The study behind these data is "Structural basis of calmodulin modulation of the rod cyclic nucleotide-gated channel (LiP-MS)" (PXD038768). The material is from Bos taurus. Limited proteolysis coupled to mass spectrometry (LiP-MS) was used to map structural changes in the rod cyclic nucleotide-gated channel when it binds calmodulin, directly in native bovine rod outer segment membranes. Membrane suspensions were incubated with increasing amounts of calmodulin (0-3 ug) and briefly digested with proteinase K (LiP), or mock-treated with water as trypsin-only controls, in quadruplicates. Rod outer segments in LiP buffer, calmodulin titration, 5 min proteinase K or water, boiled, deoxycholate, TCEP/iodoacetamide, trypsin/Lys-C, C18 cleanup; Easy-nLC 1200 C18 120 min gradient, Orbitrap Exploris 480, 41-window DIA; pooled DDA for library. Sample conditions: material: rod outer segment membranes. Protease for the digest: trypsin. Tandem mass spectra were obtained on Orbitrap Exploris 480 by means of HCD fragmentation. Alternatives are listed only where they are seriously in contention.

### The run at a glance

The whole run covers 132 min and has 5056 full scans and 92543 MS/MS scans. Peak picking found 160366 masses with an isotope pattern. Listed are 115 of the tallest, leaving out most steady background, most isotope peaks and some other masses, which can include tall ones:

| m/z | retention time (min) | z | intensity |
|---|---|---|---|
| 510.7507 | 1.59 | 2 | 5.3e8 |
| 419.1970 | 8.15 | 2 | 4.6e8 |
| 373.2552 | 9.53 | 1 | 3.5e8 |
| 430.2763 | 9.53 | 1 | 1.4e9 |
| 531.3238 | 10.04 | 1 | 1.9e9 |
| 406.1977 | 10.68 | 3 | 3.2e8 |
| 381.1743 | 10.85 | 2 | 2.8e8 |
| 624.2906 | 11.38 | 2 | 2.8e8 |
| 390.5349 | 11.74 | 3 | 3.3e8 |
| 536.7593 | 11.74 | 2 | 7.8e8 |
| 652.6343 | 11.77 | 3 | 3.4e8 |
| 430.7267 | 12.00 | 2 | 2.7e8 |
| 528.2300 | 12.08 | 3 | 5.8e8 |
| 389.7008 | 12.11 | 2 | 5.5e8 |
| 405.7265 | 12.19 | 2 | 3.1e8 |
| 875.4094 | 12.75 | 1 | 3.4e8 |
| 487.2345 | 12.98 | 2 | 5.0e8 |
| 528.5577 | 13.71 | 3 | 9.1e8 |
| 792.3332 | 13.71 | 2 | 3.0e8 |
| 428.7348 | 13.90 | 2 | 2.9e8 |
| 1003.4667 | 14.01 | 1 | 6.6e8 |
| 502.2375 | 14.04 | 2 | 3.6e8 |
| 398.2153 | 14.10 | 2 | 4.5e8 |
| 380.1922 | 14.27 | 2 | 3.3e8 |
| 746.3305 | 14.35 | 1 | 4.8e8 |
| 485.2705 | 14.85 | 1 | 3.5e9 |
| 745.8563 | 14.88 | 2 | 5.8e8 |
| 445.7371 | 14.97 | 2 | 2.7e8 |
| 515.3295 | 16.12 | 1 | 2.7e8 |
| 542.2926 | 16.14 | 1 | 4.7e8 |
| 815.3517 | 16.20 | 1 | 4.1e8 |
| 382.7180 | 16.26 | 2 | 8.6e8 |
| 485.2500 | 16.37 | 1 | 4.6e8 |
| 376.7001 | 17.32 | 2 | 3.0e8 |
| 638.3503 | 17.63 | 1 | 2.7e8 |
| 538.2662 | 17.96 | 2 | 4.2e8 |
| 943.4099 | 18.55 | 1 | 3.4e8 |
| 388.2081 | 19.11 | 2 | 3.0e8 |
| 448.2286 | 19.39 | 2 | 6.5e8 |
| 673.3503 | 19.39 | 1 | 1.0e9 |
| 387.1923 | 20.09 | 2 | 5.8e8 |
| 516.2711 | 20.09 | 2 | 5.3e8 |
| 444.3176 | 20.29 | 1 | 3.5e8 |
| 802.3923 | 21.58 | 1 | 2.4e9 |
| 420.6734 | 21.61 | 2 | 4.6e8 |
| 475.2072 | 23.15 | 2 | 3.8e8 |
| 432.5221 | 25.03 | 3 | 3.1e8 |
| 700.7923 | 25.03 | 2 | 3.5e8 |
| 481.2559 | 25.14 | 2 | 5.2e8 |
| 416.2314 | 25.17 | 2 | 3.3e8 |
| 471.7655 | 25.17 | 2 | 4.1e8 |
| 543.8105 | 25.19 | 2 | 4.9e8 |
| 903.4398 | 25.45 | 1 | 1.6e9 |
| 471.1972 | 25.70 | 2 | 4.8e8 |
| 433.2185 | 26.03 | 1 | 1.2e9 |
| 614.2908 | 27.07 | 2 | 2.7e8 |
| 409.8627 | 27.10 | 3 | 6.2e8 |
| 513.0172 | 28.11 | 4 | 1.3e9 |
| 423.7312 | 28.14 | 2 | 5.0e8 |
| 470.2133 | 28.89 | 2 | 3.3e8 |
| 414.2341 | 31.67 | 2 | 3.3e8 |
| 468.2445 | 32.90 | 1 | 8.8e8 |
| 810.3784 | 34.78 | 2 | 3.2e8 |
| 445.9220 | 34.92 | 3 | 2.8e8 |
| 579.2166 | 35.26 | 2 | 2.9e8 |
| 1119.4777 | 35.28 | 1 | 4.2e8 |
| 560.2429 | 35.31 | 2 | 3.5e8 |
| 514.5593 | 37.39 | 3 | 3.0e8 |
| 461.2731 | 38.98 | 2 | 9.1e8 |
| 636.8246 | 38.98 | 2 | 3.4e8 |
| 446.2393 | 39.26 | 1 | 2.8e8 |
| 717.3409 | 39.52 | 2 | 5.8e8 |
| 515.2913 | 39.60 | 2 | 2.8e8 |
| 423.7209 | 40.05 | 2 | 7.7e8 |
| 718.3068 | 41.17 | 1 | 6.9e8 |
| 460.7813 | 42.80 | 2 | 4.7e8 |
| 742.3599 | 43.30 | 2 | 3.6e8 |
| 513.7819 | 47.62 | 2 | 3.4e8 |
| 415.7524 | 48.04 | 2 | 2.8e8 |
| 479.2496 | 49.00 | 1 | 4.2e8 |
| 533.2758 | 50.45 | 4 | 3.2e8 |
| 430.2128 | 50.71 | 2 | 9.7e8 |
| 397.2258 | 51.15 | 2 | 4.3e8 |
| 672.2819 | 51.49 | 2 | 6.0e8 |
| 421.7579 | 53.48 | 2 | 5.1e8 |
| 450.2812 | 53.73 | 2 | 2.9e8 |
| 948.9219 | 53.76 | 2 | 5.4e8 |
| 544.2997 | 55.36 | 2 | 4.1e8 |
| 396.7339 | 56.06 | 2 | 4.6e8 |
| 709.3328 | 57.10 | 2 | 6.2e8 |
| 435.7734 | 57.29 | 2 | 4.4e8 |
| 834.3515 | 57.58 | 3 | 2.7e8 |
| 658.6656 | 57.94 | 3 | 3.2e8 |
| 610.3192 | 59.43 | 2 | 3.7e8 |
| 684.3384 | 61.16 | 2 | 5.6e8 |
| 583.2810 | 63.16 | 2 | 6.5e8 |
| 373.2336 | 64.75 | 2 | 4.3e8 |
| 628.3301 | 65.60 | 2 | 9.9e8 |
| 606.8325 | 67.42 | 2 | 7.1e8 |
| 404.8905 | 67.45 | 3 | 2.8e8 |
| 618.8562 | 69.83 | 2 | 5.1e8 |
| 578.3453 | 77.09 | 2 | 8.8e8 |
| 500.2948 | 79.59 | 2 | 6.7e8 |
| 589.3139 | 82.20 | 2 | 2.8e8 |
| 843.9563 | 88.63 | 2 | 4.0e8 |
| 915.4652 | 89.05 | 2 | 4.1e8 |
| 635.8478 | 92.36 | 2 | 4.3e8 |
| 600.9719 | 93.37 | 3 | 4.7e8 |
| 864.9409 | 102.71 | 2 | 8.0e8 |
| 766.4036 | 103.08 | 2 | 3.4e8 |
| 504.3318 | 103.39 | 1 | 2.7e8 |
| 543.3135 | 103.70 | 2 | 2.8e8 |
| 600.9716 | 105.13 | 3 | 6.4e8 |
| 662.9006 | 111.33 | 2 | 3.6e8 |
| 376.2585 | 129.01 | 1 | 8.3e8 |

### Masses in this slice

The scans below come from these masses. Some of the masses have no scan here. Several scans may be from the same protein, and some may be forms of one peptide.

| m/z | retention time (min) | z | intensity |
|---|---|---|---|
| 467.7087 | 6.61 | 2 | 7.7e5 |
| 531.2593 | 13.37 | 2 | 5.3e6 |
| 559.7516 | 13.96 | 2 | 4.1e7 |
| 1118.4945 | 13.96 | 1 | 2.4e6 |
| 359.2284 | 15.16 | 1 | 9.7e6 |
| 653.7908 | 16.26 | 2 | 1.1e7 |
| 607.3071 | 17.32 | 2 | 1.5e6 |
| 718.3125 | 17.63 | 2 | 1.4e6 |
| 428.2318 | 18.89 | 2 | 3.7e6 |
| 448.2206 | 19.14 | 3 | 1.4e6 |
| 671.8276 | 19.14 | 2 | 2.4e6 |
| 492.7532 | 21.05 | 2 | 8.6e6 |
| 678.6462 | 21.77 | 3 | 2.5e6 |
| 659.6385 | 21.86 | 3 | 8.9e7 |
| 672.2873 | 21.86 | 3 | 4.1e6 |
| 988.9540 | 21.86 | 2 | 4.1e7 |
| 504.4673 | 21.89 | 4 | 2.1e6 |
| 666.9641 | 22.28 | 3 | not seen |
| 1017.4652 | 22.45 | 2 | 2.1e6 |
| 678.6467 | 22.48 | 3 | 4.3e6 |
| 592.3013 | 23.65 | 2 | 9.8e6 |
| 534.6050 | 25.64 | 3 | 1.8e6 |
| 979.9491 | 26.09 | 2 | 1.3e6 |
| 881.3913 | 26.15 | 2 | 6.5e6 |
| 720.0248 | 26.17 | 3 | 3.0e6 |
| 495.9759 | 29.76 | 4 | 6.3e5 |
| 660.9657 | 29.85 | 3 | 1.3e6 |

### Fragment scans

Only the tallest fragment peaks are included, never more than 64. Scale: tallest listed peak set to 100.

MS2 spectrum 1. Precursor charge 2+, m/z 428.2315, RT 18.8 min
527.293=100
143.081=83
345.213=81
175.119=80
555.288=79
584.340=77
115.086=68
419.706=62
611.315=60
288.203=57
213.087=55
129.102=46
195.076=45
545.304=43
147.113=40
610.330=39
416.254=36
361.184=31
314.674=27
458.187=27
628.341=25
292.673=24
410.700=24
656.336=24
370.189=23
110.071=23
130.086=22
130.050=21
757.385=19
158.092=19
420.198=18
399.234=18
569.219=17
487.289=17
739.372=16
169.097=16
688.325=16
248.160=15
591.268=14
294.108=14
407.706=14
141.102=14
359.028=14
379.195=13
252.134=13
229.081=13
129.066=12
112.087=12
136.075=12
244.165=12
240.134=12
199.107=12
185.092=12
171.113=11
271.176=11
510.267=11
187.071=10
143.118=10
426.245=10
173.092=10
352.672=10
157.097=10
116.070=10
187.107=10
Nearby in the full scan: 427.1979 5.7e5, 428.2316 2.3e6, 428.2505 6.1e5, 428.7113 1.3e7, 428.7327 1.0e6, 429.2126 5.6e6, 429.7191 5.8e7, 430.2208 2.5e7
Assignment: AAEPAAPTK
Conf.: firm
From: Brain acid soluble protein 1 (BASP1, P80724)
Explained peaks: 143.081 = b2, 345.213 = y3, 584.340 = y6, 115.086 = a2, 129.102 = y1-H2O, 147.113 = y1, 416.254 = y4, 292.673 = y6++, 130.086 = y1-NH3, 487.289 = y5, 248.160 = y2, 240.134 = PAA internal

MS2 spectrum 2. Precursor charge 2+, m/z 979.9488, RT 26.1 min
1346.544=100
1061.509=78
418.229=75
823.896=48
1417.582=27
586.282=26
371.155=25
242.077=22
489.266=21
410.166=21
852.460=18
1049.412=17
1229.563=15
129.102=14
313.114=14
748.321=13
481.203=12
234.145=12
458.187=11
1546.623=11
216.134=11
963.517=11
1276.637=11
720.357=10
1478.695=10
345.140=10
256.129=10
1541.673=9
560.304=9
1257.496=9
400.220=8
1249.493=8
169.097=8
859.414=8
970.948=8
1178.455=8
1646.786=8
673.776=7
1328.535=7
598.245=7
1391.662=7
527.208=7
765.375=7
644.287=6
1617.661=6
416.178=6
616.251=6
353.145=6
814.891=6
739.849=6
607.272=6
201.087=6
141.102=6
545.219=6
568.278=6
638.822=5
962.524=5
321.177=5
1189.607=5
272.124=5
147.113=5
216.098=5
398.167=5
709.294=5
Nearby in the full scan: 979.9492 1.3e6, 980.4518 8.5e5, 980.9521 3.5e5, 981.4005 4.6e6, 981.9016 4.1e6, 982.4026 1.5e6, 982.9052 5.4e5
Assignment: SD[Dehydrated]GAPASDSKPSSTEAAPSSK
Conf.: tentative
Lower-ranked matches: S[Dehydrated]DGAPASDSKPSSTEAAPSSK (speculative)
Too few site-determining ions to place the modification firmly.
From: Brain acid soluble protein 1 (BASP1, P80724)
Explained peaks for the first candidate: 1061.509 = y11, 418.229 = y4, 823.896 = y17++, 586.282 = PASDSK internal, 371.155 = PASD internal, 242.077 = b3, 489.266 = y5, 410.166 = b5, 129.102 = y1-H2O, 313.114 = b4, 481.203 = b6, 234.145 = y2, 458.187 = PASDS internal, 216.134 = y2-H2O, 1276.637 = y13, 1478.695 = y15, 256.129 = PAS internal, 1541.673 = b17, 560.304 = y6, 400.220 = y4-H2O, 169.097 = AP internal, 859.414 = y18++, 970.948 = p-H2O++, 1646.786 = y17, 1391.662 = y14, 814.891 = y17-H2O++, 739.849 = y15++, 201.087 = EA internal, 141.102 = AP-CO internal, 638.822 = y13++, 321.177 = y3, 1189.607 = y12, 272.124 = PSS internal, 147.113 = y1

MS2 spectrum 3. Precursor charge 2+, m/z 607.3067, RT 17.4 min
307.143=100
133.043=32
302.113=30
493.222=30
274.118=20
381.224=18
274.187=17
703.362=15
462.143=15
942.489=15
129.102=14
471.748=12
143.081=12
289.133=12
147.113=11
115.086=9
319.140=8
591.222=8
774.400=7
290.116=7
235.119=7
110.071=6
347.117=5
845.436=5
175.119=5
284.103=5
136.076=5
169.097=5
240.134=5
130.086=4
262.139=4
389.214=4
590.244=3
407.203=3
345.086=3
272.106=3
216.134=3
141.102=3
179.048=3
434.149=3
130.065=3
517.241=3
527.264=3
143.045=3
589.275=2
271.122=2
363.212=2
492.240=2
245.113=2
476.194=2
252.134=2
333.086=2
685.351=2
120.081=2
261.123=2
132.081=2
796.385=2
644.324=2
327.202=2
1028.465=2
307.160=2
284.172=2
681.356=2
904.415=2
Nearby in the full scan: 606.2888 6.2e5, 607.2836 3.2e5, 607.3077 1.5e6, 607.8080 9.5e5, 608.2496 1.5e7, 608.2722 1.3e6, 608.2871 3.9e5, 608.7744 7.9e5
Relative to scan 1, the neutral mass is about 358.15 Da heavier. Recurring here: scan 1's b2 and y1. Moved by the same mass, divided by the ion's charge: that scan's y3 to 703.362 (y6 here), y4 to 774.400 (y7 here), y5 to 845.436 (y8 here), y6 to 942.489 (y9 here), y6++ to 471.748 (y9++ here).
Assignment: AAEPAAPTKDDK
Conf.: firm
From: Brain acid soluble protein 1 (BASP1, P80724)
Explained peaks: 703.362 = y6, 942.489 = y9, 129.102 = y1-H2O, 471.748 = y9++, 143.081 = b2, 147.113 = y1, 115.086 = a2, 774.400 = y7, 845.436 = y8, 130.086 = y1-NH3, 262.139 = y2, 527.264 = y10-H2O++, 245.113 = y2-NH3, 685.351 = y6-H2O

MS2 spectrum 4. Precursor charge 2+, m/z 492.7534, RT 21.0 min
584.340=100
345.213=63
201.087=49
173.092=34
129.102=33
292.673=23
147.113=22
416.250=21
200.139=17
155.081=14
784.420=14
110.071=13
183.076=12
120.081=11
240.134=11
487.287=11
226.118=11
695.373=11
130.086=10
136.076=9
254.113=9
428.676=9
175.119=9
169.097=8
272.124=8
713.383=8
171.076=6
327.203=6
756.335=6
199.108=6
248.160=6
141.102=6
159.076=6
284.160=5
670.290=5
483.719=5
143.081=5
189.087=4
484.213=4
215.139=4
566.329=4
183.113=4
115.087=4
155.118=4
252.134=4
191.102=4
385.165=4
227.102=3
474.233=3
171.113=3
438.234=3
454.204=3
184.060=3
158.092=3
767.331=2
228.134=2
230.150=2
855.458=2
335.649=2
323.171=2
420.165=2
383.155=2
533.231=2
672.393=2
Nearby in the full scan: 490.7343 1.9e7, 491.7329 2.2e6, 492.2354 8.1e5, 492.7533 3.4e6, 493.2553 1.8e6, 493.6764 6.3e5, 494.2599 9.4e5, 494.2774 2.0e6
Compared with scan 1, the neutral mass is about 129.04 Da heavier. Recurring here: that scan's y1, y2, y3, y4, y5, y6 and y6++. Moved by the same mass: that scan's b2 to 272.124 (b3 here).
Assignment: EAAEPAAPTK
Conf.: firm
From: Brain acid soluble protein 1 (BASP1, P80724)
Explained peaks: 584.340 = y6, 345.213 = y3, 201.087 = b2, 173.092 = a2, 129.102 = y1-H2O, 292.673 = y6++, 147.113 = y1, 416.250 = y4, 784.420 = y8, 183.076 = b2-H2O, 240.134 = PAA internal, 487.287 = y5, 695.373 = y7-H2O, 130.086 = y1-NH3, 254.113 = b3-H2O, 169.097 = PA internal, 272.124 = b3, 713.383 = y7, 327.203 = y3-H2O, 199.108 = PT internal, 248.160 = y2, 141.102 = PA-CO internal, 284.160 = y6-NH3++, 143.081 = AA internal, 566.329 = y6-H2O, 115.087 = AA-CO internal, 227.102 = EP internal, 171.113 = PT-CO internal, 438.234 = PAAPT internal, 230.150 = y2-H2O, 855.458 = y9, 383.155 = b4-H2O

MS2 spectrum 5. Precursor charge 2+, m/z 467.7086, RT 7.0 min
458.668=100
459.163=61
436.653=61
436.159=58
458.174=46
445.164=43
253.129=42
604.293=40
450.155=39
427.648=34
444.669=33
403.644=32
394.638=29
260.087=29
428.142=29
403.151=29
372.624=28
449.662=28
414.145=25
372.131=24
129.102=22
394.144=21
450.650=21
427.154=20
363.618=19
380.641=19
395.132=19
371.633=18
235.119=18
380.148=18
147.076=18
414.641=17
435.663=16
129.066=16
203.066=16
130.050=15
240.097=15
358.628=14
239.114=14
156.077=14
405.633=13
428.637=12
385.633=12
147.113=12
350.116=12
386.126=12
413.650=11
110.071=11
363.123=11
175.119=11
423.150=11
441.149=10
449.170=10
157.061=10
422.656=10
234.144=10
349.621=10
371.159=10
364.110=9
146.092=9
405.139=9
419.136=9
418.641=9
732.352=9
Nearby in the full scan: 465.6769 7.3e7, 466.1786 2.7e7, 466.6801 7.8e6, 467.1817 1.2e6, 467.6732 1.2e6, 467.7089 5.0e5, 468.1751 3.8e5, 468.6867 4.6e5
Assignment: SDGAPASDSK
Conf.: fair
From: Brain acid soluble protein 1 (BASP1, P80724), if the peptide is right
Explained peaks: 604.293 = y6, 260.087 = b3, 129.102 = y1-H2O, 203.066 = b2, 147.113 = y1, 234.144 = y2, 732.352 = y8

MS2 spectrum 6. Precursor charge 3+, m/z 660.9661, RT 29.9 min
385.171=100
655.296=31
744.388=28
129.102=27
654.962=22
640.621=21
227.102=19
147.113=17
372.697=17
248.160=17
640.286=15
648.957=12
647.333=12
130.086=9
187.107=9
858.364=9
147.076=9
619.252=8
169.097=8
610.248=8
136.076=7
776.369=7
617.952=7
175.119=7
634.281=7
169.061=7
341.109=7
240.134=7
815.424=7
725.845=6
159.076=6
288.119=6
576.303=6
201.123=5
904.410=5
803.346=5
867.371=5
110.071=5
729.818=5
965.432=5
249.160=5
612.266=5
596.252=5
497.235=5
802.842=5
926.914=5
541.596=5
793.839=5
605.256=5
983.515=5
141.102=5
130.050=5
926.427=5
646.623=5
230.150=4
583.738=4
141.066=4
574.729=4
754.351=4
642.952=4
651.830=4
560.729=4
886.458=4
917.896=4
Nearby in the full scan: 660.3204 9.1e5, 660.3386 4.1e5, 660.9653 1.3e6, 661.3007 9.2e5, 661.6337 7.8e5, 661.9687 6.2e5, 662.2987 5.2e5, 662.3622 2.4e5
Assignment: EGGDATKTEAPAAPAAQETK, carrying a calcium ion in place of two protons (+37.947 Da) at an undetermined site
Conf.: good
From: Brain acid soluble protein 1 (BASP1, P80724)
Explained peaks: 655.296 = p-NH3+++, 744.388 = y7, 129.102 = y1-H2O, 654.962 = p-H2O+++, 147.113 = y1, 372.697 = y7++, 248.160 = y2, 647.333 = y6, 130.086 = y1-NH3, 858.364 = b18-H2O++, 619.252 = b13++, 169.097 = AP internal, 610.248 = b13-H2O++, 776.369 = y15++, 617.952 = y19+++, 169.061 = b2-H2O, 341.109 = b4-H2O, 240.134 = APA internal, 815.424 = y8, 725.845 = y14++, 159.076 = a2, 288.119 = DAT internal, 576.303 = y5, 803.346 = b17++ isotope, 867.371 = b18++, 729.818 = b16-H2O++, 497.235 = PAAQE internal, 802.842 = b17++, 793.839 = b17-H2O++, 983.515 = y10, 141.102 = AP-CO internal, 926.427 = y19++, 230.150 = y2-H2O, 583.738 = b12++, 574.729 = b12-H2O++, 886.458 = y9, 917.896 = b19++

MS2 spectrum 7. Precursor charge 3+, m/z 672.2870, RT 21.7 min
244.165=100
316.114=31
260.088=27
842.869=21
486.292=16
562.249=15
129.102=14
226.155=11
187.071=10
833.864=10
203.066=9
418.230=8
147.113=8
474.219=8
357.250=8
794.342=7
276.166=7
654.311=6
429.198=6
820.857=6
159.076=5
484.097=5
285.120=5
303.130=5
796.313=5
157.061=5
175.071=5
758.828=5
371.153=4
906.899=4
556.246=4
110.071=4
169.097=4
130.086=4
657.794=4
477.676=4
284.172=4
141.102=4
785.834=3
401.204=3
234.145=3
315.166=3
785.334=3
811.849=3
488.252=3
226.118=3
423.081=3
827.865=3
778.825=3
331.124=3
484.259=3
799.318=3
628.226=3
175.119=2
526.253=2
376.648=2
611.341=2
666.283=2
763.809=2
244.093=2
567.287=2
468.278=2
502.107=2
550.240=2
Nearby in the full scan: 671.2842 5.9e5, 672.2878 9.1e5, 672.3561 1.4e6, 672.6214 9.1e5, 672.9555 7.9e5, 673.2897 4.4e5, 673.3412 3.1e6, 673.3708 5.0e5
Assignment: SDGAPASDSKPSSTEAAPSSK with a calcium ion in place of two protons (+37.947 Da); the site is not settled
Conf.: good
From: Brain acid soluble protein 1 (BASP1, P80724)
Explained peaks: 260.088 = b3, 842.869 = y17++, 129.102 = y1-H2O, 833.864 = y17-H2O++, 203.066 = b2, 418.230 = y4, 147.113 = y1, 474.219 = y10-NH3++, 794.342 = y16++, 303.130 = a4, 175.071 = a2, 758.828 = y15++, 906.899 = y19++, 130.086 = y1-NH3, 477.676 = b10++, 785.834 = y16-NH3++, 401.204 = y4-NH3, 234.145 = y2, 785.334 = y16-H2O++, 226.118 = GAP internal, 331.124 = b4, 799.318 = b17++, 666.283 = p-H2O+++, 244.093 = DGA internal

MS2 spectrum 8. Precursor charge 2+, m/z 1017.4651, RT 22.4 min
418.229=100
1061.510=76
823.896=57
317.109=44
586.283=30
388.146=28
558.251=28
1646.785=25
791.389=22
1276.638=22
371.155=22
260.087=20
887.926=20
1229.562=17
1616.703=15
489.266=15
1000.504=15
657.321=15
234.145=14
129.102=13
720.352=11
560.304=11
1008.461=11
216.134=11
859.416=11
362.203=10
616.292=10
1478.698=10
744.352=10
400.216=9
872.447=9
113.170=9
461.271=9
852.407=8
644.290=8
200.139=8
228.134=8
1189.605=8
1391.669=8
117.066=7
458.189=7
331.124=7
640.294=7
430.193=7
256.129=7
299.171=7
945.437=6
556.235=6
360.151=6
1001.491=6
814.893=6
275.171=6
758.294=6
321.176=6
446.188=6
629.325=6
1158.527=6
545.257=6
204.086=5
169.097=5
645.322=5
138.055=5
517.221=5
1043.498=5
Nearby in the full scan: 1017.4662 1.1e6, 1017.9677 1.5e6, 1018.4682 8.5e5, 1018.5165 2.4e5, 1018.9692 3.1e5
Assignment: [Carbamidomethyl]-SDGAPASDSKPSSTEAAPSSK
Conf.: good
From: Brain acid soluble protein 1 (BASP1, P80724)
Explained peaks: 418.229 = y4, 1061.510 = y11, 823.896 = y17++, 317.109 = b3, 586.283 = PASDSK internal, 388.146 = b4, 1646.785 = y17, 1276.638 = y13, 371.155 = PASD internal, 260.087 = b2, 887.926 = y19++, 1616.703 = b17, 489.266 = y5, 234.145 = y2, 129.102 = y1-H2O, 560.304 = y6, 1008.461 = p-H2O++, 216.134 = y2-H2O, 859.416 = y18++, 1478.698 = y15, 400.216 = y4-H2O, 1189.605 = y12, 1391.669 = y14, 117.066 = a1, 458.189 = PASDS internal, 256.129 = PAS internal, 945.437 = y20++, 556.235 = b6, 360.151 = a4, 814.893 = y17-H2O++, 758.294 = b8, 321.176 = y3, 169.097 = AP internal, 1043.498 = y11-H2O

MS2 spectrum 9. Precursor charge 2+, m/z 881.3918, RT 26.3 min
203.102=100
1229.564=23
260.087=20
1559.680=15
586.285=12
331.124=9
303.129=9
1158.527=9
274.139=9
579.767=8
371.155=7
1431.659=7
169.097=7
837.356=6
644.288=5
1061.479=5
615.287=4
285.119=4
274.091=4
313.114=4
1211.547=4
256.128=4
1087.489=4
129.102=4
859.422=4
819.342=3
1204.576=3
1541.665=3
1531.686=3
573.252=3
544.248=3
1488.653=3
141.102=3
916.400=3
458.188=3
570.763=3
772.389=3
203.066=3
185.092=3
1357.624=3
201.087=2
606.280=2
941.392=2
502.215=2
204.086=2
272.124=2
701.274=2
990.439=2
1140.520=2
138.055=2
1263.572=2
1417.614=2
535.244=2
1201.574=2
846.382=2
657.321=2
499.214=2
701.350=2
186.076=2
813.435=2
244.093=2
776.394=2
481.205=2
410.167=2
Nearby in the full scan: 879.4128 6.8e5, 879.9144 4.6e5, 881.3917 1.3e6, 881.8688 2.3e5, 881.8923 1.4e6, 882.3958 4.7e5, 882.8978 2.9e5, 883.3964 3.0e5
Compared with scan 7, the neutral mass is about 253.07 Da lighter. Recurring here: that scan's b2, b3 and b4.
Assignment: SDGAPASDSKPSSTEAAPS
Conf.: firm
From: Brain acid soluble protein 1 (BASP1, P80724)
Explained peaks: 203.102 = y2, 260.087 = b3, 1559.680 = b17, 586.285 = PASDSK internal, 331.124 = b4, 303.129 = a4, 1158.527 = y12-H2O, 274.139 = y3, 579.767 = y12-H2O++, 371.155 = PASD internal, 1431.659 = y15, 169.097 = AP internal, 644.288 = y7-H2O, 313.114 = b4-H2O, 256.128 = y3-H2O, 1541.665 = b17-H2O, 1531.686 = a17, 573.252 = PSSTEA internal, 1488.653 = b16, 141.102 = AP-CO internal, 916.400 = b10, 458.188 = PASDS internal, 203.066 = b2, 185.092 = y2-H2O, 201.087 = EA internal, 502.215 = PSSTE internal, 272.124 = PSS internal, 701.274 = b8, 1263.572 = y13, 1417.614 = b15, 846.382 = y9, 499.214 = b6, 244.093 = DGA internal, 481.205 = b6-H2O, 410.167 = b5-H2O

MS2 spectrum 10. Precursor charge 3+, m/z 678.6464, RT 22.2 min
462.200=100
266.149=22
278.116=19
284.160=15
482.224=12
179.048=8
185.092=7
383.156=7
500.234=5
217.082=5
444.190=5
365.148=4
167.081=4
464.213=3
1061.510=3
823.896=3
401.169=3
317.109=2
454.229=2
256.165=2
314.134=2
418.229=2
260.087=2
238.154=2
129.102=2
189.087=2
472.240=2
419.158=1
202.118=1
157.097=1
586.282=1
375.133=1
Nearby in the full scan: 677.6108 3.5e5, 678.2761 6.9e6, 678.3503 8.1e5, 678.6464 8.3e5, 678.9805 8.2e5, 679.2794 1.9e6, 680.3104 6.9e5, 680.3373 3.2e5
Assignment: [Carbamidomethyl]-SDGAPASDSKPSSTEAAPSSK
Conf.: speculative
From: Brain acid soluble protein 1 (BASP1, P80724), if the peptide is right
Explained peaks: 1061.510 = y11, 823.896 = y17++, 317.109 = b3, 418.229 = y4, 260.087 = b2, 129.102 = y1-H2O, 472.240 = y5-NH3

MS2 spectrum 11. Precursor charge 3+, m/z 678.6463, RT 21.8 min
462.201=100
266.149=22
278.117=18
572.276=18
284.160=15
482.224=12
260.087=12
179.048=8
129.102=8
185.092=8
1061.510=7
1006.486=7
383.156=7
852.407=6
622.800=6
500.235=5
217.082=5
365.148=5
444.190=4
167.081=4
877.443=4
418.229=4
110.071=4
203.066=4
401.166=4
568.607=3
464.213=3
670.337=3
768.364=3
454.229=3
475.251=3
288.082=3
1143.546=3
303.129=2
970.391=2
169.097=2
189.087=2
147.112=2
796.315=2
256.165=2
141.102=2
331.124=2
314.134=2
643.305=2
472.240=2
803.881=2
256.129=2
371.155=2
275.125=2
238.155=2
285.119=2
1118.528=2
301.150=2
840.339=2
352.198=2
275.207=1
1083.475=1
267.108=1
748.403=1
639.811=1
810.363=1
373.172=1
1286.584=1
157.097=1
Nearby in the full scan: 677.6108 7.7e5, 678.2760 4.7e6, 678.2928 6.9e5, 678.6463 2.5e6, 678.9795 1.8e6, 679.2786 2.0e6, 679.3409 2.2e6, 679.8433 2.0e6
Assignment: SDGAPASDSK[Carbamidomethyl]PSSTEAAPSSK
Conf.: speculative
Lower-ranked matches: SDGAPASD[Carbamidomethyl]SKPSSTEAAPSSK (speculative)
Too few site-determining ions to place the modification firmly.
From: Brain acid soluble protein 1 (BASP1, P80724), if the peptide is right
Explained peaks for the first candidate: 260.087 = b3, 129.102 = y1-H2O, 1061.510 = y11, 852.407 = y17++, 418.229 = y4, 203.066 = b2, 768.364 = y15++, 303.129 = a4, 147.112 = y1, 331.124 = b4, 472.240 = y5-NH3, 803.881 = y16++

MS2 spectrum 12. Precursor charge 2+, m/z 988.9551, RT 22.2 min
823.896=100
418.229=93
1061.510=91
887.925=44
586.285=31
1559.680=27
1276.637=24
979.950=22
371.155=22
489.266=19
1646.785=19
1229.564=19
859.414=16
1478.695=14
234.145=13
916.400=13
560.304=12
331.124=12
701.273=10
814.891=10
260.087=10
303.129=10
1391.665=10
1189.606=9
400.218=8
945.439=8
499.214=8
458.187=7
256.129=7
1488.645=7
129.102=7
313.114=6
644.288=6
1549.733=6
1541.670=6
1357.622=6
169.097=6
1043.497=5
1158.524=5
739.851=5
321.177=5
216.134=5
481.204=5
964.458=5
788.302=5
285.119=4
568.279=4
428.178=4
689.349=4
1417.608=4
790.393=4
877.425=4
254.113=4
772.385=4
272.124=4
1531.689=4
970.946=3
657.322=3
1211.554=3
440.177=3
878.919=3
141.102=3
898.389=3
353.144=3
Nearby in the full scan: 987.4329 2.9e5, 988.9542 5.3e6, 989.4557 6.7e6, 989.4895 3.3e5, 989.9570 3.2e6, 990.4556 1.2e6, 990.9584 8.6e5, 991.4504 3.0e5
Relative to scan 8, the neutral mass is about 57.02 Da lighter. Recurring here: that scan's y13, y14, y15, y17, y17++, y18++, y19++ and y20++. Shifted by that mass: scan 8's b3 to 260.087, b4 to 331.124, b6 to 499.214, b8 to 701.273, b17 to 1559.680.
Assignment: SDGAPASDSKPSSTEAAPSSK
Conf.: firm
From: Brain acid soluble protein 1 (BASP1, P80724)
Explained peaks: 823.896 = y17++, 418.229 = y4, 1061.510 = y11, 887.925 = y19++, 586.285 = PASDSK internal, 1559.680 = b17, 1276.637 = y13, 979.950 = p-H2O++, 371.155 = PASD internal, 489.266 = y5, 1646.785 = y17, 859.414 = y18++, 1478.695 = y15, 234.145 = y2, 916.400 = b10, 560.304 = y6, 331.124 = b4, 701.273 = b8, 814.891 = y17-H2O++, 260.087 = b3, 303.129 = a4, 1391.665 = y14, 1189.606 = y12, 400.218 = y4-H2O, 945.439 = y20++, 499.214 = b6, 458.187 = PASDS internal, 256.129 = PAS internal, 1488.645 = b16, 129.102 = y1-H2O, 313.114 = b4-H2O, 1549.733 = y16, 1541.670 = b17-H2O, 169.097 = AP internal, 1043.497 = y11-H2O, 739.851 = y15++, 321.177 = y3, 216.134 = y2-H2O, 481.204 = b6-H2O, 964.458 = y10, 788.302 = b9, 428.178 = b5, 689.349 = y7, 1417.608 = b15, 790.393 = y8, 877.425 = y9, 254.113 = PSS-H2O internal, 772.385 = y8-H2O, 272.124 = PSS internal, 1531.689 = a17, 878.919 = y19-H2O++, 141.102 = AP-CO internal, 898.389 = b10-H2O

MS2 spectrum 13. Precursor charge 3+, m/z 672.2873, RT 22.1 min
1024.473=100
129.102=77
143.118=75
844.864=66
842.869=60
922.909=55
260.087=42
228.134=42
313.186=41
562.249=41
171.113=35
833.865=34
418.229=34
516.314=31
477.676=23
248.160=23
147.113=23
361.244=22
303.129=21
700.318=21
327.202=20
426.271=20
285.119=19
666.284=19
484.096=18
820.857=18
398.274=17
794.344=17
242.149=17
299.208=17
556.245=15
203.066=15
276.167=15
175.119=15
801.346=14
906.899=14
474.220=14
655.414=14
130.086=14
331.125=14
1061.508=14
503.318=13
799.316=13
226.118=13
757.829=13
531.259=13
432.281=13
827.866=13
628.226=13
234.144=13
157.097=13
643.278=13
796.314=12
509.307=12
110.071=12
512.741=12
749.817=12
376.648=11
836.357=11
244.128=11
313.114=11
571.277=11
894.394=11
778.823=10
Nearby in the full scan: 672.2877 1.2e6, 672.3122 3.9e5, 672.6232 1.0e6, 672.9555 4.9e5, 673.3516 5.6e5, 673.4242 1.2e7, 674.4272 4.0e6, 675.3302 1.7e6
Assignment: SDGAPASDSKPSSTEAAPSSK with a calcium ion in place of two protons (+37.947 Da); the site is not settled
Conf.: tentative
From: Brain acid soluble protein 1 (BASP1, P80724), if the peptide is right
Explained peaks: 129.102 = y1-H2O, 842.869 = y17++, 260.087 = b3, 313.186 = SKP internal, 833.865 = y17-H2O++, 418.229 = y4, 477.676 = b10++, 147.113 = y1, 303.129 = a4, 666.284 = p-H2O+++, 794.344 = y16++, 203.066 = b2, 906.899 = y19++, 474.220 = y10-NH3++, 130.086 = y1-NH3, 331.125 = b4, 1061.508 = y11, 799.316 = b17++, 226.118 = GAP internal, 531.259 = y11++, 234.144 = y2, 643.278 = y20+++, 749.817 = y15-H2O++, 313.114 = b4-H2O

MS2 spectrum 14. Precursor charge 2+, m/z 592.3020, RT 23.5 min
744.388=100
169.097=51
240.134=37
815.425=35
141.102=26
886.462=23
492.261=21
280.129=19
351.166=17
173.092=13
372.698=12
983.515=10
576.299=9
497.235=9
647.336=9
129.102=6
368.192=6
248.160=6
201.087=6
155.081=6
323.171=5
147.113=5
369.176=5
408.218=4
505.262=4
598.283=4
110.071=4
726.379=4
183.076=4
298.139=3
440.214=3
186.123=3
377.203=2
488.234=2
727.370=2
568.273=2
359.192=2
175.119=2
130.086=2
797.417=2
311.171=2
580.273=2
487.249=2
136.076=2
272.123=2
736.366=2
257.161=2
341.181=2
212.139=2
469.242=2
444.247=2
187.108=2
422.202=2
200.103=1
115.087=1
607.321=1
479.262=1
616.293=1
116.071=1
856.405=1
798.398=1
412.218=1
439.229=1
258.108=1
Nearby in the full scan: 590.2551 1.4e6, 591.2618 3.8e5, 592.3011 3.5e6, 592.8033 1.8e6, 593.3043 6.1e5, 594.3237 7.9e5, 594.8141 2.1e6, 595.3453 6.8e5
Compared with scan 6, the neutral mass is about 797.29 Da lighter. The peaks in common include scan 6's y2, y5, y6, y7, y7++, y8, y9 and y10.
Assignment: EAPAAPAAQETK
Conf.: firm
From: Brain acid soluble protein 1 (BASP1, P80724)
Explained peaks: 744.388 = y7, 169.097 = AP internal, 240.134 = APA internal, 815.425 = y8, 141.102 = AP-CO internal, 886.462 = y9, 492.261 = y10++, 280.129 = b3-H2O, 351.166 = b4-H2O, 173.092 = a2, 372.698 = y7++, 983.515 = y10, 576.299 = y5, 497.235 = PAAQE internal, 647.336 = y6, 129.102 = y1-H2O, 368.192 = PAAQ internal, 248.160 = y2, 201.087 = b2, 147.113 = y1, 369.176 = b4, 408.218 = y8++, 505.262 = y4, 598.283 = PAAQET internal, 726.379 = y7-H2O, 183.076 = b2-H2O, 298.139 = b3, 440.214 = b5, 377.203 = y3, 488.234 = y4-NH3, 359.192 = y3-H2O, 130.086 = y1-NH3, 797.417 = y8-H2O, 311.171 = APAA internal, 487.249 = y4-H2O, 341.181 = a4, 422.202 = b5-H2O, 200.103 = AQ internal, 479.262 = PAAPAA internal, 798.398 = y8-NH3, 412.218 = a5, 258.108 = QE internal

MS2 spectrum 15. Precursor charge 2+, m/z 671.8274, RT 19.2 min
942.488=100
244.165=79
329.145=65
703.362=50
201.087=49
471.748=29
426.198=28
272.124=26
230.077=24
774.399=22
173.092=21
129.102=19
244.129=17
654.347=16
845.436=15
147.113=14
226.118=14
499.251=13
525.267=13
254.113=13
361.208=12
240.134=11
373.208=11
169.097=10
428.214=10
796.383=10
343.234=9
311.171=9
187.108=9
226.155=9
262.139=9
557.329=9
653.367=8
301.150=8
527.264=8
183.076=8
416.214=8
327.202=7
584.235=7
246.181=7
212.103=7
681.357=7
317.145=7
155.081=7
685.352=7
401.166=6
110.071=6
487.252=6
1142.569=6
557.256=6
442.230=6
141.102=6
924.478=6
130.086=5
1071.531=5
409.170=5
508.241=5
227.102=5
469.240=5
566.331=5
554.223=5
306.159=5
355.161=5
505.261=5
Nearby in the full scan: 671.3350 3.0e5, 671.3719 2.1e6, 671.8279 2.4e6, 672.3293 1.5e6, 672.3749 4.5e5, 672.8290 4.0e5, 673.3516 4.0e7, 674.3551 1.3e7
Relative to scan 3, the neutral mass is about 129.04 Da heavier. Recurring here: that scan's y1, y2, y6, y7, y8, y9 and y9++. Shifted by that mass: that scan's b2 to 272.124 (b3 here).
Assignment: EAAEPAAPTKDDK
Conf.: firm
From: Brain acid soluble protein 1 (BASP1, P80724)
Explained peaks: 942.488 = y9, 703.362 = y6, 201.087 = b2, 471.748 = y9++, 272.124 = b3, 774.399 = y7, 173.092 = a2, 129.102 = y1-H2O, 244.129 = a3, 845.436 = y8, 147.113 = y1, 254.113 = b3-H2O, 240.134 = PAA internal, 169.097 = PA internal, 262.139 = y2, 527.264 = y10-H2O++, 183.076 = b2-H2O, 327.202 = PTK internal, 685.352 = y6-H2O, 401.166 = b4, 487.252 = y4-H2O, 1142.569 = y11, 557.256 = PTKDD internal, 442.230 = PTKD internal, 141.102 = PA-CO internal, 924.478 = y9-H2O, 130.086 = y1-NH3, 1071.531 = y10, 227.102 = EP internal, 566.331 = PAAPTK internal, 505.261 = y4

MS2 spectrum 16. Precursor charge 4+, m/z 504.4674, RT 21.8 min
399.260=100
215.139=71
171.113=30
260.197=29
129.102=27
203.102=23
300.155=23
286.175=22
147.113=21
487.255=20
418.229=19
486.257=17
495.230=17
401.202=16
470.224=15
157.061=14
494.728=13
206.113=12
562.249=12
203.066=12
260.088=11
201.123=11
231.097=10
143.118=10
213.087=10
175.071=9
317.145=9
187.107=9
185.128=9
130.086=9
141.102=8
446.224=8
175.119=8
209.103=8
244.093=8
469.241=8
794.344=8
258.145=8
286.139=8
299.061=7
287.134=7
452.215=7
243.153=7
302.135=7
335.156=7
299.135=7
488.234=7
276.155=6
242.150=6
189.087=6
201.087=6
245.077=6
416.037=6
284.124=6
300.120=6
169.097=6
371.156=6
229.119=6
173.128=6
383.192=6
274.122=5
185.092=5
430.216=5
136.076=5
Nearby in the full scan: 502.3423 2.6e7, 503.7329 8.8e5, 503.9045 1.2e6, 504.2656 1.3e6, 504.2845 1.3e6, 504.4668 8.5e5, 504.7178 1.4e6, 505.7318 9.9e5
Assignment: SDGAPASDSKPSSTEAAPSSK with a calcium ion in place of two protons (+37.947 Da); the site is not settled
Conf.: tentative
From: Brain acid soluble protein 1 (BASP1, P80724), if the peptide is right
Explained peaks: 129.102 = y1-H2O, 147.113 = y1, 418.229 = y4, 401.202 = y4-NH3, 562.249 = y17+++, 203.066 = b2, 260.088 = b3, 175.071 = a2, 130.086 = y1-NH3, 794.344 = y16++

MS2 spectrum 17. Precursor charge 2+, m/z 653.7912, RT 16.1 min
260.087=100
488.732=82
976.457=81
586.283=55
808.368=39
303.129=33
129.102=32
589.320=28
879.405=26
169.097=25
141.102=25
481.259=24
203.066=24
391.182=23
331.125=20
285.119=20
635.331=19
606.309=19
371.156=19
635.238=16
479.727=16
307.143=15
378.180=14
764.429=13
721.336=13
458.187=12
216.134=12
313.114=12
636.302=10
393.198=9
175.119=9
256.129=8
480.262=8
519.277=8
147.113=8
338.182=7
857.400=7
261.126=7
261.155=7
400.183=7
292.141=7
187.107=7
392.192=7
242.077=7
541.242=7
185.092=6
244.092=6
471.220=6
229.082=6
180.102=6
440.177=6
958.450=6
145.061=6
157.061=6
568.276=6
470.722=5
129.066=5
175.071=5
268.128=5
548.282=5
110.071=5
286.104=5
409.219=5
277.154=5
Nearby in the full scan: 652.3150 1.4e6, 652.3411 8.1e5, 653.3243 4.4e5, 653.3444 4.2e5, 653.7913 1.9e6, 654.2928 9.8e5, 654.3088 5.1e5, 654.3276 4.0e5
Compared with scan 9, this peptide measures about 455.20 Da lighter. The peaks in common include scan 9's b2, b3 and b4. Shifted by that mass: that scan's y9 to 391.182 (y4 here), y13 to 808.368 (y8 here), y15 to 976.457 (y10 here).
Assignment: SDGAPASDSKPSST
Conf.: firm
From: Brain acid soluble protein 1 (BASP1, P80724)
Explained peaks: 260.087 = b3, 488.732 = y10++, 976.457 = y10, 586.283 = PASDSK internal, 808.368 = y8, 303.129 = a4, 879.405 = y9, 169.097 = AP internal, 141.102 = AP-CO internal, 203.066 = b2, 391.182 = y4, 331.125 = b4, 606.309 = y6, 371.156 = PASD internal, 479.727 = y10-H2O++, 721.336 = y7, 458.187 = PASDS internal, 216.134 = SK internal, 313.114 = b4-H2O, 256.129 = PAS internal, 519.277 = y5, 242.077 = b3-H2O, 185.092 = PS internal, 244.092 = DGA internal, 958.450 = y10-H2O, 129.066 = GA internal, 175.071 = a2

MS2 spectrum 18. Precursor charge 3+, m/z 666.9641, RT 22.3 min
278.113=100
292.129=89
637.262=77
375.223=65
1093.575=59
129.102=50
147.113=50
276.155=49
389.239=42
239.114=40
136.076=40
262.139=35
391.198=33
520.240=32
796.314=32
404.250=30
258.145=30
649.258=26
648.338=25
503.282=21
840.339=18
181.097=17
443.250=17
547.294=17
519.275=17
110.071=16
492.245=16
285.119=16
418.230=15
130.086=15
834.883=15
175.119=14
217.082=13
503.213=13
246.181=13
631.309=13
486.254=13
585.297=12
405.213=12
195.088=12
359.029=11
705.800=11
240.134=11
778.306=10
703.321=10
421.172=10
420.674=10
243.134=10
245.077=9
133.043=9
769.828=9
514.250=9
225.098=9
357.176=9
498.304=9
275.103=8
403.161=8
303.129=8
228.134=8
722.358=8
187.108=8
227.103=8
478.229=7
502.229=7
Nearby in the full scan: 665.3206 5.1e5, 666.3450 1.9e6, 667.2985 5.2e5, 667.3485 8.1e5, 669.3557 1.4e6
Assignment: SDGAPASDSKPSSTEAAPSSK plus a sodium ion in place of a proton (+21.982 Da), site not determined
Conf.: tentative
From: Brain acid soluble protein 1 (BASP1, P80724), if the peptide is right
Explained peaks: 129.102 = y1-H2O, 147.113 = y1, 418.230 = y4, 130.086 = y1-NH3, 834.883 = y17++

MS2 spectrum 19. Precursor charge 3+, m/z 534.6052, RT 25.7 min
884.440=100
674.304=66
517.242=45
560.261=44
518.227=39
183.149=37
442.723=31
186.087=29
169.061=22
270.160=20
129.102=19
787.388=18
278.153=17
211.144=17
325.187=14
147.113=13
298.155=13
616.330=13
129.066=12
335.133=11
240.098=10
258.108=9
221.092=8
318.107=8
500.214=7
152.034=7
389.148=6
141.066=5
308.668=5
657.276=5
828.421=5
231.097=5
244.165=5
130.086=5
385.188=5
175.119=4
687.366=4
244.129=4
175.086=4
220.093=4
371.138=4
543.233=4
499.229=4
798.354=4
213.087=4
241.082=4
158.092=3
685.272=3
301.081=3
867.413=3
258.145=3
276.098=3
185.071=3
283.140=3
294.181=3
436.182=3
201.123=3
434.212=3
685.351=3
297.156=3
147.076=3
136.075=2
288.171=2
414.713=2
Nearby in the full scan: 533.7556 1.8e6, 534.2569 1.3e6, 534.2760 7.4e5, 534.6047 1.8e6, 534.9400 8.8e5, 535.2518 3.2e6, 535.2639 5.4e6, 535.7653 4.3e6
Assignment: SKETPAATEAPSSTPK
Conf.: fair
From: Brain acid soluble protein 1 (BASP1, P80724), if the peptide is right
Explained peaks: 129.102 = y1-H2O, 147.113 = y1, 616.330 = y6, 308.668 = y6++, 244.165 = y2, 130.086 = y1-NH3, 385.188 = b8-NH3++, 687.366 = y7, 685.351 = b7

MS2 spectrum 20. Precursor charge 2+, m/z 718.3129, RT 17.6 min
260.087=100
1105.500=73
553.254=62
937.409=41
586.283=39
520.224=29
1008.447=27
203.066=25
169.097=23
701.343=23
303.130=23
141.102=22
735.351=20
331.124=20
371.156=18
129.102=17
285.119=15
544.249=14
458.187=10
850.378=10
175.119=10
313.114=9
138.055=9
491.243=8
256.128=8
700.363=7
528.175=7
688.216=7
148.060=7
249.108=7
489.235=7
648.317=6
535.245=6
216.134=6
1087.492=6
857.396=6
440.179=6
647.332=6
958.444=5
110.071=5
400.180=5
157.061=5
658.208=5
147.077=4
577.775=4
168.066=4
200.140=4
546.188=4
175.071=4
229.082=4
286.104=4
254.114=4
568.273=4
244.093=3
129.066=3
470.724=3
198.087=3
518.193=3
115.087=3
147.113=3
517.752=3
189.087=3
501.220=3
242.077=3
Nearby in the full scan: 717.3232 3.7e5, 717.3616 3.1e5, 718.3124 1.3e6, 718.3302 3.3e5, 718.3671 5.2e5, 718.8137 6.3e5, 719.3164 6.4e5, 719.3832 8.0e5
Against scan 17, the neutral mass is about 129.04 Da heavier. Recurring here: that scan's b2, b3 and b4. Shifted by that mass: scan 17's y4 to 520.224 (y5 here), y5 to 648.317 (y6 here), y6 to 735.351 (y7 here), y7 to 850.378 (y8 here), y8 to 937.409 (y9 here).
Assignment: SDGAPASDSKPSSTE
Conf.: firm
From: Brain acid soluble protein 1 (BASP1, P80724)
Explained peaks: 260.087 = b3, 1105.500 = y11, 553.254 = y11++, 937.409 = y9, 586.283 = PASDSK internal, 520.224 = y5, 1008.447 = y10, 203.066 = b2, 169.097 = AP internal, 303.130 = a4, 141.102 = AP-CO internal, 735.351 = y7, 331.124 = b4, 371.156 = PASD internal, 544.249 = y11-H2O++, 458.187 = PASDS internal, 850.378 = y8, 313.114 = b4-H2O, 256.128 = PAS internal, 148.060 = y1, 249.108 = y2, 648.317 = y6, 216.134 = SK internal, 1087.492 = y11-H2O, 175.071 = a2, 244.093 = DGA internal, 129.066 = GA internal, 189.087 = ST internal, 242.077 = b3-H2O

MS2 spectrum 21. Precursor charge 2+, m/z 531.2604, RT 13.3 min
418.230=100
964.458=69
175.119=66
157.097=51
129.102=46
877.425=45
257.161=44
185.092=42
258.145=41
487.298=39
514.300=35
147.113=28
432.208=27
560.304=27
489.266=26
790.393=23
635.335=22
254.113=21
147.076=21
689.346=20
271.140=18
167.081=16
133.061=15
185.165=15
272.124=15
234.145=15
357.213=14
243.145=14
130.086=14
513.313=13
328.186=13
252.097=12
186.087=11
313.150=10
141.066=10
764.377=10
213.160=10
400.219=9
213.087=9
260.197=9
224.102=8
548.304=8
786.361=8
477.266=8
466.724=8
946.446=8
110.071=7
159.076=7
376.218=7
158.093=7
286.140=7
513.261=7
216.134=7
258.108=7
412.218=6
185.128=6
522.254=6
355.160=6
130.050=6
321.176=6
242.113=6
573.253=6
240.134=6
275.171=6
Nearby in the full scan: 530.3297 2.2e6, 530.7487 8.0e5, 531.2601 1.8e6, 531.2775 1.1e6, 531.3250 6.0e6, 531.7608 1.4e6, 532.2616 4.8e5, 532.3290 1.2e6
Compared with scan 12, the neutral mass is about 915.39 Da lighter. The peaks in common include scan 12's y3, y4, y5, y6, y7, y8, y9 and y10. Shifted by that mass: that scan's b16 to 573.253 (b6 here).
Assignment: PSSTEAAPSSK
Conf.: firm
From: Brain acid soluble protein 1 (BASP1, P80724)
Explained peaks: 418.230 = y4, 964.458 = y10, 157.097 = a2, 129.102 = y1-H2O, 877.425 = y9, 185.092 = b2, 147.113 = y1, 560.304 = y6, 489.266 = y5, 790.393 = y8, 254.113 = b3-H2O, 689.346 = y7, 167.081 = b2-H2O, 272.124 = b3, 234.145 = y2, 130.086 = y1-NH3, 400.219 = y4-H2O, 946.446 = y10-H2O, 216.134 = y2-H2O, 522.254 = p-H2O++, 355.160 = b4-H2O, 321.176 = y3, 573.253 = b6, 240.134 = AAP internal

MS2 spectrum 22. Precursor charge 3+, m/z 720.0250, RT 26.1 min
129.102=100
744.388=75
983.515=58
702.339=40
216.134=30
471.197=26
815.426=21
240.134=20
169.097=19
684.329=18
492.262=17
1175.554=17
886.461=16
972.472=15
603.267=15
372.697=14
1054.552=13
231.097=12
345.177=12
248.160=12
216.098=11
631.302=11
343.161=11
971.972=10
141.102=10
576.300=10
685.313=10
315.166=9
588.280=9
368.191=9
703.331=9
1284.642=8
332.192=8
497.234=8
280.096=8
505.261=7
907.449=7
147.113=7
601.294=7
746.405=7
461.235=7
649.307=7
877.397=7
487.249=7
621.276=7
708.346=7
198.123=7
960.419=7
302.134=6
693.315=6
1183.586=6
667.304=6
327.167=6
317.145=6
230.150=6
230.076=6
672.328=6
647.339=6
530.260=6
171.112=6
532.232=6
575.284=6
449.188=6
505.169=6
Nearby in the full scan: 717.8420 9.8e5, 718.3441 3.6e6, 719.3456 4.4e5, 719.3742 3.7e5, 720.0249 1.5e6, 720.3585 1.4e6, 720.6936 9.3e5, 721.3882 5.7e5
Compared with scan 14, the neutral mass is about 974.46 Da heavier. Recurring here: scan 14's y5, y6, y7, y7++, y8, y9, y10 and y10++. Shifted by that mass: scan 14's b2 to 1175.554 (b12 here).
Assignment: SKEGGDATKTEAPAAPAAQETK
Conf.: firm
From: Brain acid soluble protein 1 (BASP1, P80724)
Explained peaks: 129.102 = y1-H2O, 744.388 = y7, 983.515 = y10, 216.134 = b2, 815.426 = y8, 240.134 = APA internal, 169.097 = AP internal, 492.262 = y10++, 1175.554 = b12, 886.461 = y9, 972.472 = y20++ isotope, 372.697 = y7++, 1054.552 = y11, 231.097 = TE internal, 345.177 = b3, 248.160 = y2, 971.972 = y20++, 141.102 = AP-CO internal, 576.300 = y5, 315.166 = y6-H2O++, 588.280 = b12++, 368.191 = PAAQ internal, 1284.642 = y13, 497.234 = PAAQE internal, 505.261 = y4, 907.449 = y19++, 147.113 = y1, 487.249 = y4-H2O, 198.123 = b2-H2O, 302.134 = TEA internal, 1183.586 = y12, 327.167 = b3-H2O, 230.150 = y2-H2O, 230.076 = GGD internal, 672.328 = b14++, 647.339 = y6

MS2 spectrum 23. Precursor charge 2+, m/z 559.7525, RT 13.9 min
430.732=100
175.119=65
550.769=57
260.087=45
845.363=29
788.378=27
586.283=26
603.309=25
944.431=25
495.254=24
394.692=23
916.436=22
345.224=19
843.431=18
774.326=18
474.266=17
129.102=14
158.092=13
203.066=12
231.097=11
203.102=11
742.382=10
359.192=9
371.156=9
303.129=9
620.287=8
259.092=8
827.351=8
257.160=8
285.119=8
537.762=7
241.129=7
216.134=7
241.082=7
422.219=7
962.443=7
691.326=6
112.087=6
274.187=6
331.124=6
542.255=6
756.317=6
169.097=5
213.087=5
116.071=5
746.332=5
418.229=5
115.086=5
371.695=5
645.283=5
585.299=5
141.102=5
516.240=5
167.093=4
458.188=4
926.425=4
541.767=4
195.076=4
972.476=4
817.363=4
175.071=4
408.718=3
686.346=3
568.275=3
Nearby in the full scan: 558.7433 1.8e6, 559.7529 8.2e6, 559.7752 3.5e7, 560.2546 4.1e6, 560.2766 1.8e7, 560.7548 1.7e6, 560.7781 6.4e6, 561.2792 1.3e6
Relative to scan 17, the neutral mass is about 188.08 Da lighter. The peaks in common include scan 17's b2, b3 and b4. Moved by the same mass: scan 17's y4 to 203.102 (y2 here), y6 to 418.229 (y4 here), y8 to 620.287 (y6 here), y9 to 691.326 (y7 here), y10 to 788.378 (y8 here).
Assignment: SDGAPASDSKPS
Conf.: firm
From: Brain acid soluble protein 1 (BASP1, P80724)
Explained peaks: 260.087 = b3, 788.378 = y8, 586.283 = PASDSK internal, 394.692 = y8++, 916.436 = y10, 203.066 = b2, 203.102 = y2, 371.156 = PASD internal, 303.129 = a4, 620.287 = y6, 691.326 = y7, 331.124 = b4, 418.229 = y4, 516.240 = y11++, 458.188 = PASDS internal, 175.071 = a2

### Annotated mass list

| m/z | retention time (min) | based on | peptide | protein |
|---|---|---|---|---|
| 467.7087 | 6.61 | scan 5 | SDGAPASDSK (uncertain) | BASP1, if the peptide is right |
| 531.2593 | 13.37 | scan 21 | PSSTEAAPSSK | BASP1 |
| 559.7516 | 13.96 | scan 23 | SDGAPASDSKPS | BASP1 |
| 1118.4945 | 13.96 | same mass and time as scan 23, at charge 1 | SDGAPASDSKPS | BASP1 |
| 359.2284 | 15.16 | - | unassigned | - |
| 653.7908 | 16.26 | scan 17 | SDGAPASDSKPSST | BASP1 |
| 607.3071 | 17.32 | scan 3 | AAEPAAPTKDDK | BASP1 |
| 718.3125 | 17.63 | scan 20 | SDGAPASDSKPSSTE | BASP1 |
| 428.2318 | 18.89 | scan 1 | AAEPAAPTK | BASP1 |
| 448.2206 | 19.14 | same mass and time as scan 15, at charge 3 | EAAEPAAPTKDDK | BASP1 |
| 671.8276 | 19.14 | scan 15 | EAAEPAAPTKDDK | BASP1 |
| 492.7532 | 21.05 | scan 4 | EAAEPAAPTK | BASP1 |
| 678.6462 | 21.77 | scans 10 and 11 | [Carbamidomethyl]-SDGAPASDSKPSSTEAAPSSK (only a guess) | BASP1, if the peptide is right |
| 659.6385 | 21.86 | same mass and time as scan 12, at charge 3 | SDGAPASDSKPSSTEAAPSSK | BASP1 |
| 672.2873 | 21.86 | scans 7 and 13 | SDGAPASDSKPSSTEAAPSSK + a calcium ion in place of two protons (+37.947 Da) (site open) | BASP1 |
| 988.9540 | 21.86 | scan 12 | SDGAPASDSKPSSTEAAPSSK | BASP1 |
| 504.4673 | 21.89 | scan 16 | SDGAPASDSKPSSTEAAPSSK + a calcium ion in place of two protons (+37.947 Da) (site open) (only a guess) | BASP1, if the peptide is right |
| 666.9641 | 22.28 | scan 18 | SDGAPASDSKPSSTEAAPSSK plus a sodium ion in place of a proton (+21.982 Da), site not determined (only a guess) | BASP1, if the peptide is right |
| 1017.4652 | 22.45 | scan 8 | [Carbamidomethyl]-SDGAPASDSKPSSTEAAPSSK | BASP1 |
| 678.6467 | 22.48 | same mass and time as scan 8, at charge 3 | [Carbamidomethyl]-SDGAPASDSKPSSTEAAPSSK | BASP1 |
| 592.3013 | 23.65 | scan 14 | EAPAAPAAQETK | BASP1 |
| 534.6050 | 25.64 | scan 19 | SKETPAATEAPSSTPK (uncertain) | BASP1, if the peptide is right |
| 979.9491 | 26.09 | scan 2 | SD[Dehydrated]GAPASDSKPSSTEAAPSSK (site uncertain) | BASP1 |
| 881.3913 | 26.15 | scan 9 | SDGAPASDSKPSSTEAAPS | BASP1 |
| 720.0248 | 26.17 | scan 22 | SKEGGDATKTEAPAAPAAQETK | BASP1 |
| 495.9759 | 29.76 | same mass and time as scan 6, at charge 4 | EGGDATKTEAPAAPAAQETK and a calcium ion in place of two protons (+37.947 Da), position not fixed by the fragments | BASP1 |
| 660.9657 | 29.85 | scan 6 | EGGDATKTEAPAAPAAQETK and a calcium ion in place of two protons (+37.947 Da), position not fixed by the fragments | BASP1 |

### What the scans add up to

- Scans 1, 2, 3, 4, 6, 7, 8, 9, 12, 14, 15, 17, 20, 21, 22 and 23: 13 peptides of Brain acid soluble protein 1 (BASP1, P80724). These scans cover residues 129-184 of its 227 residues. Scans 5, 10, 11, 13, 16, 18 and 19 may belong here too.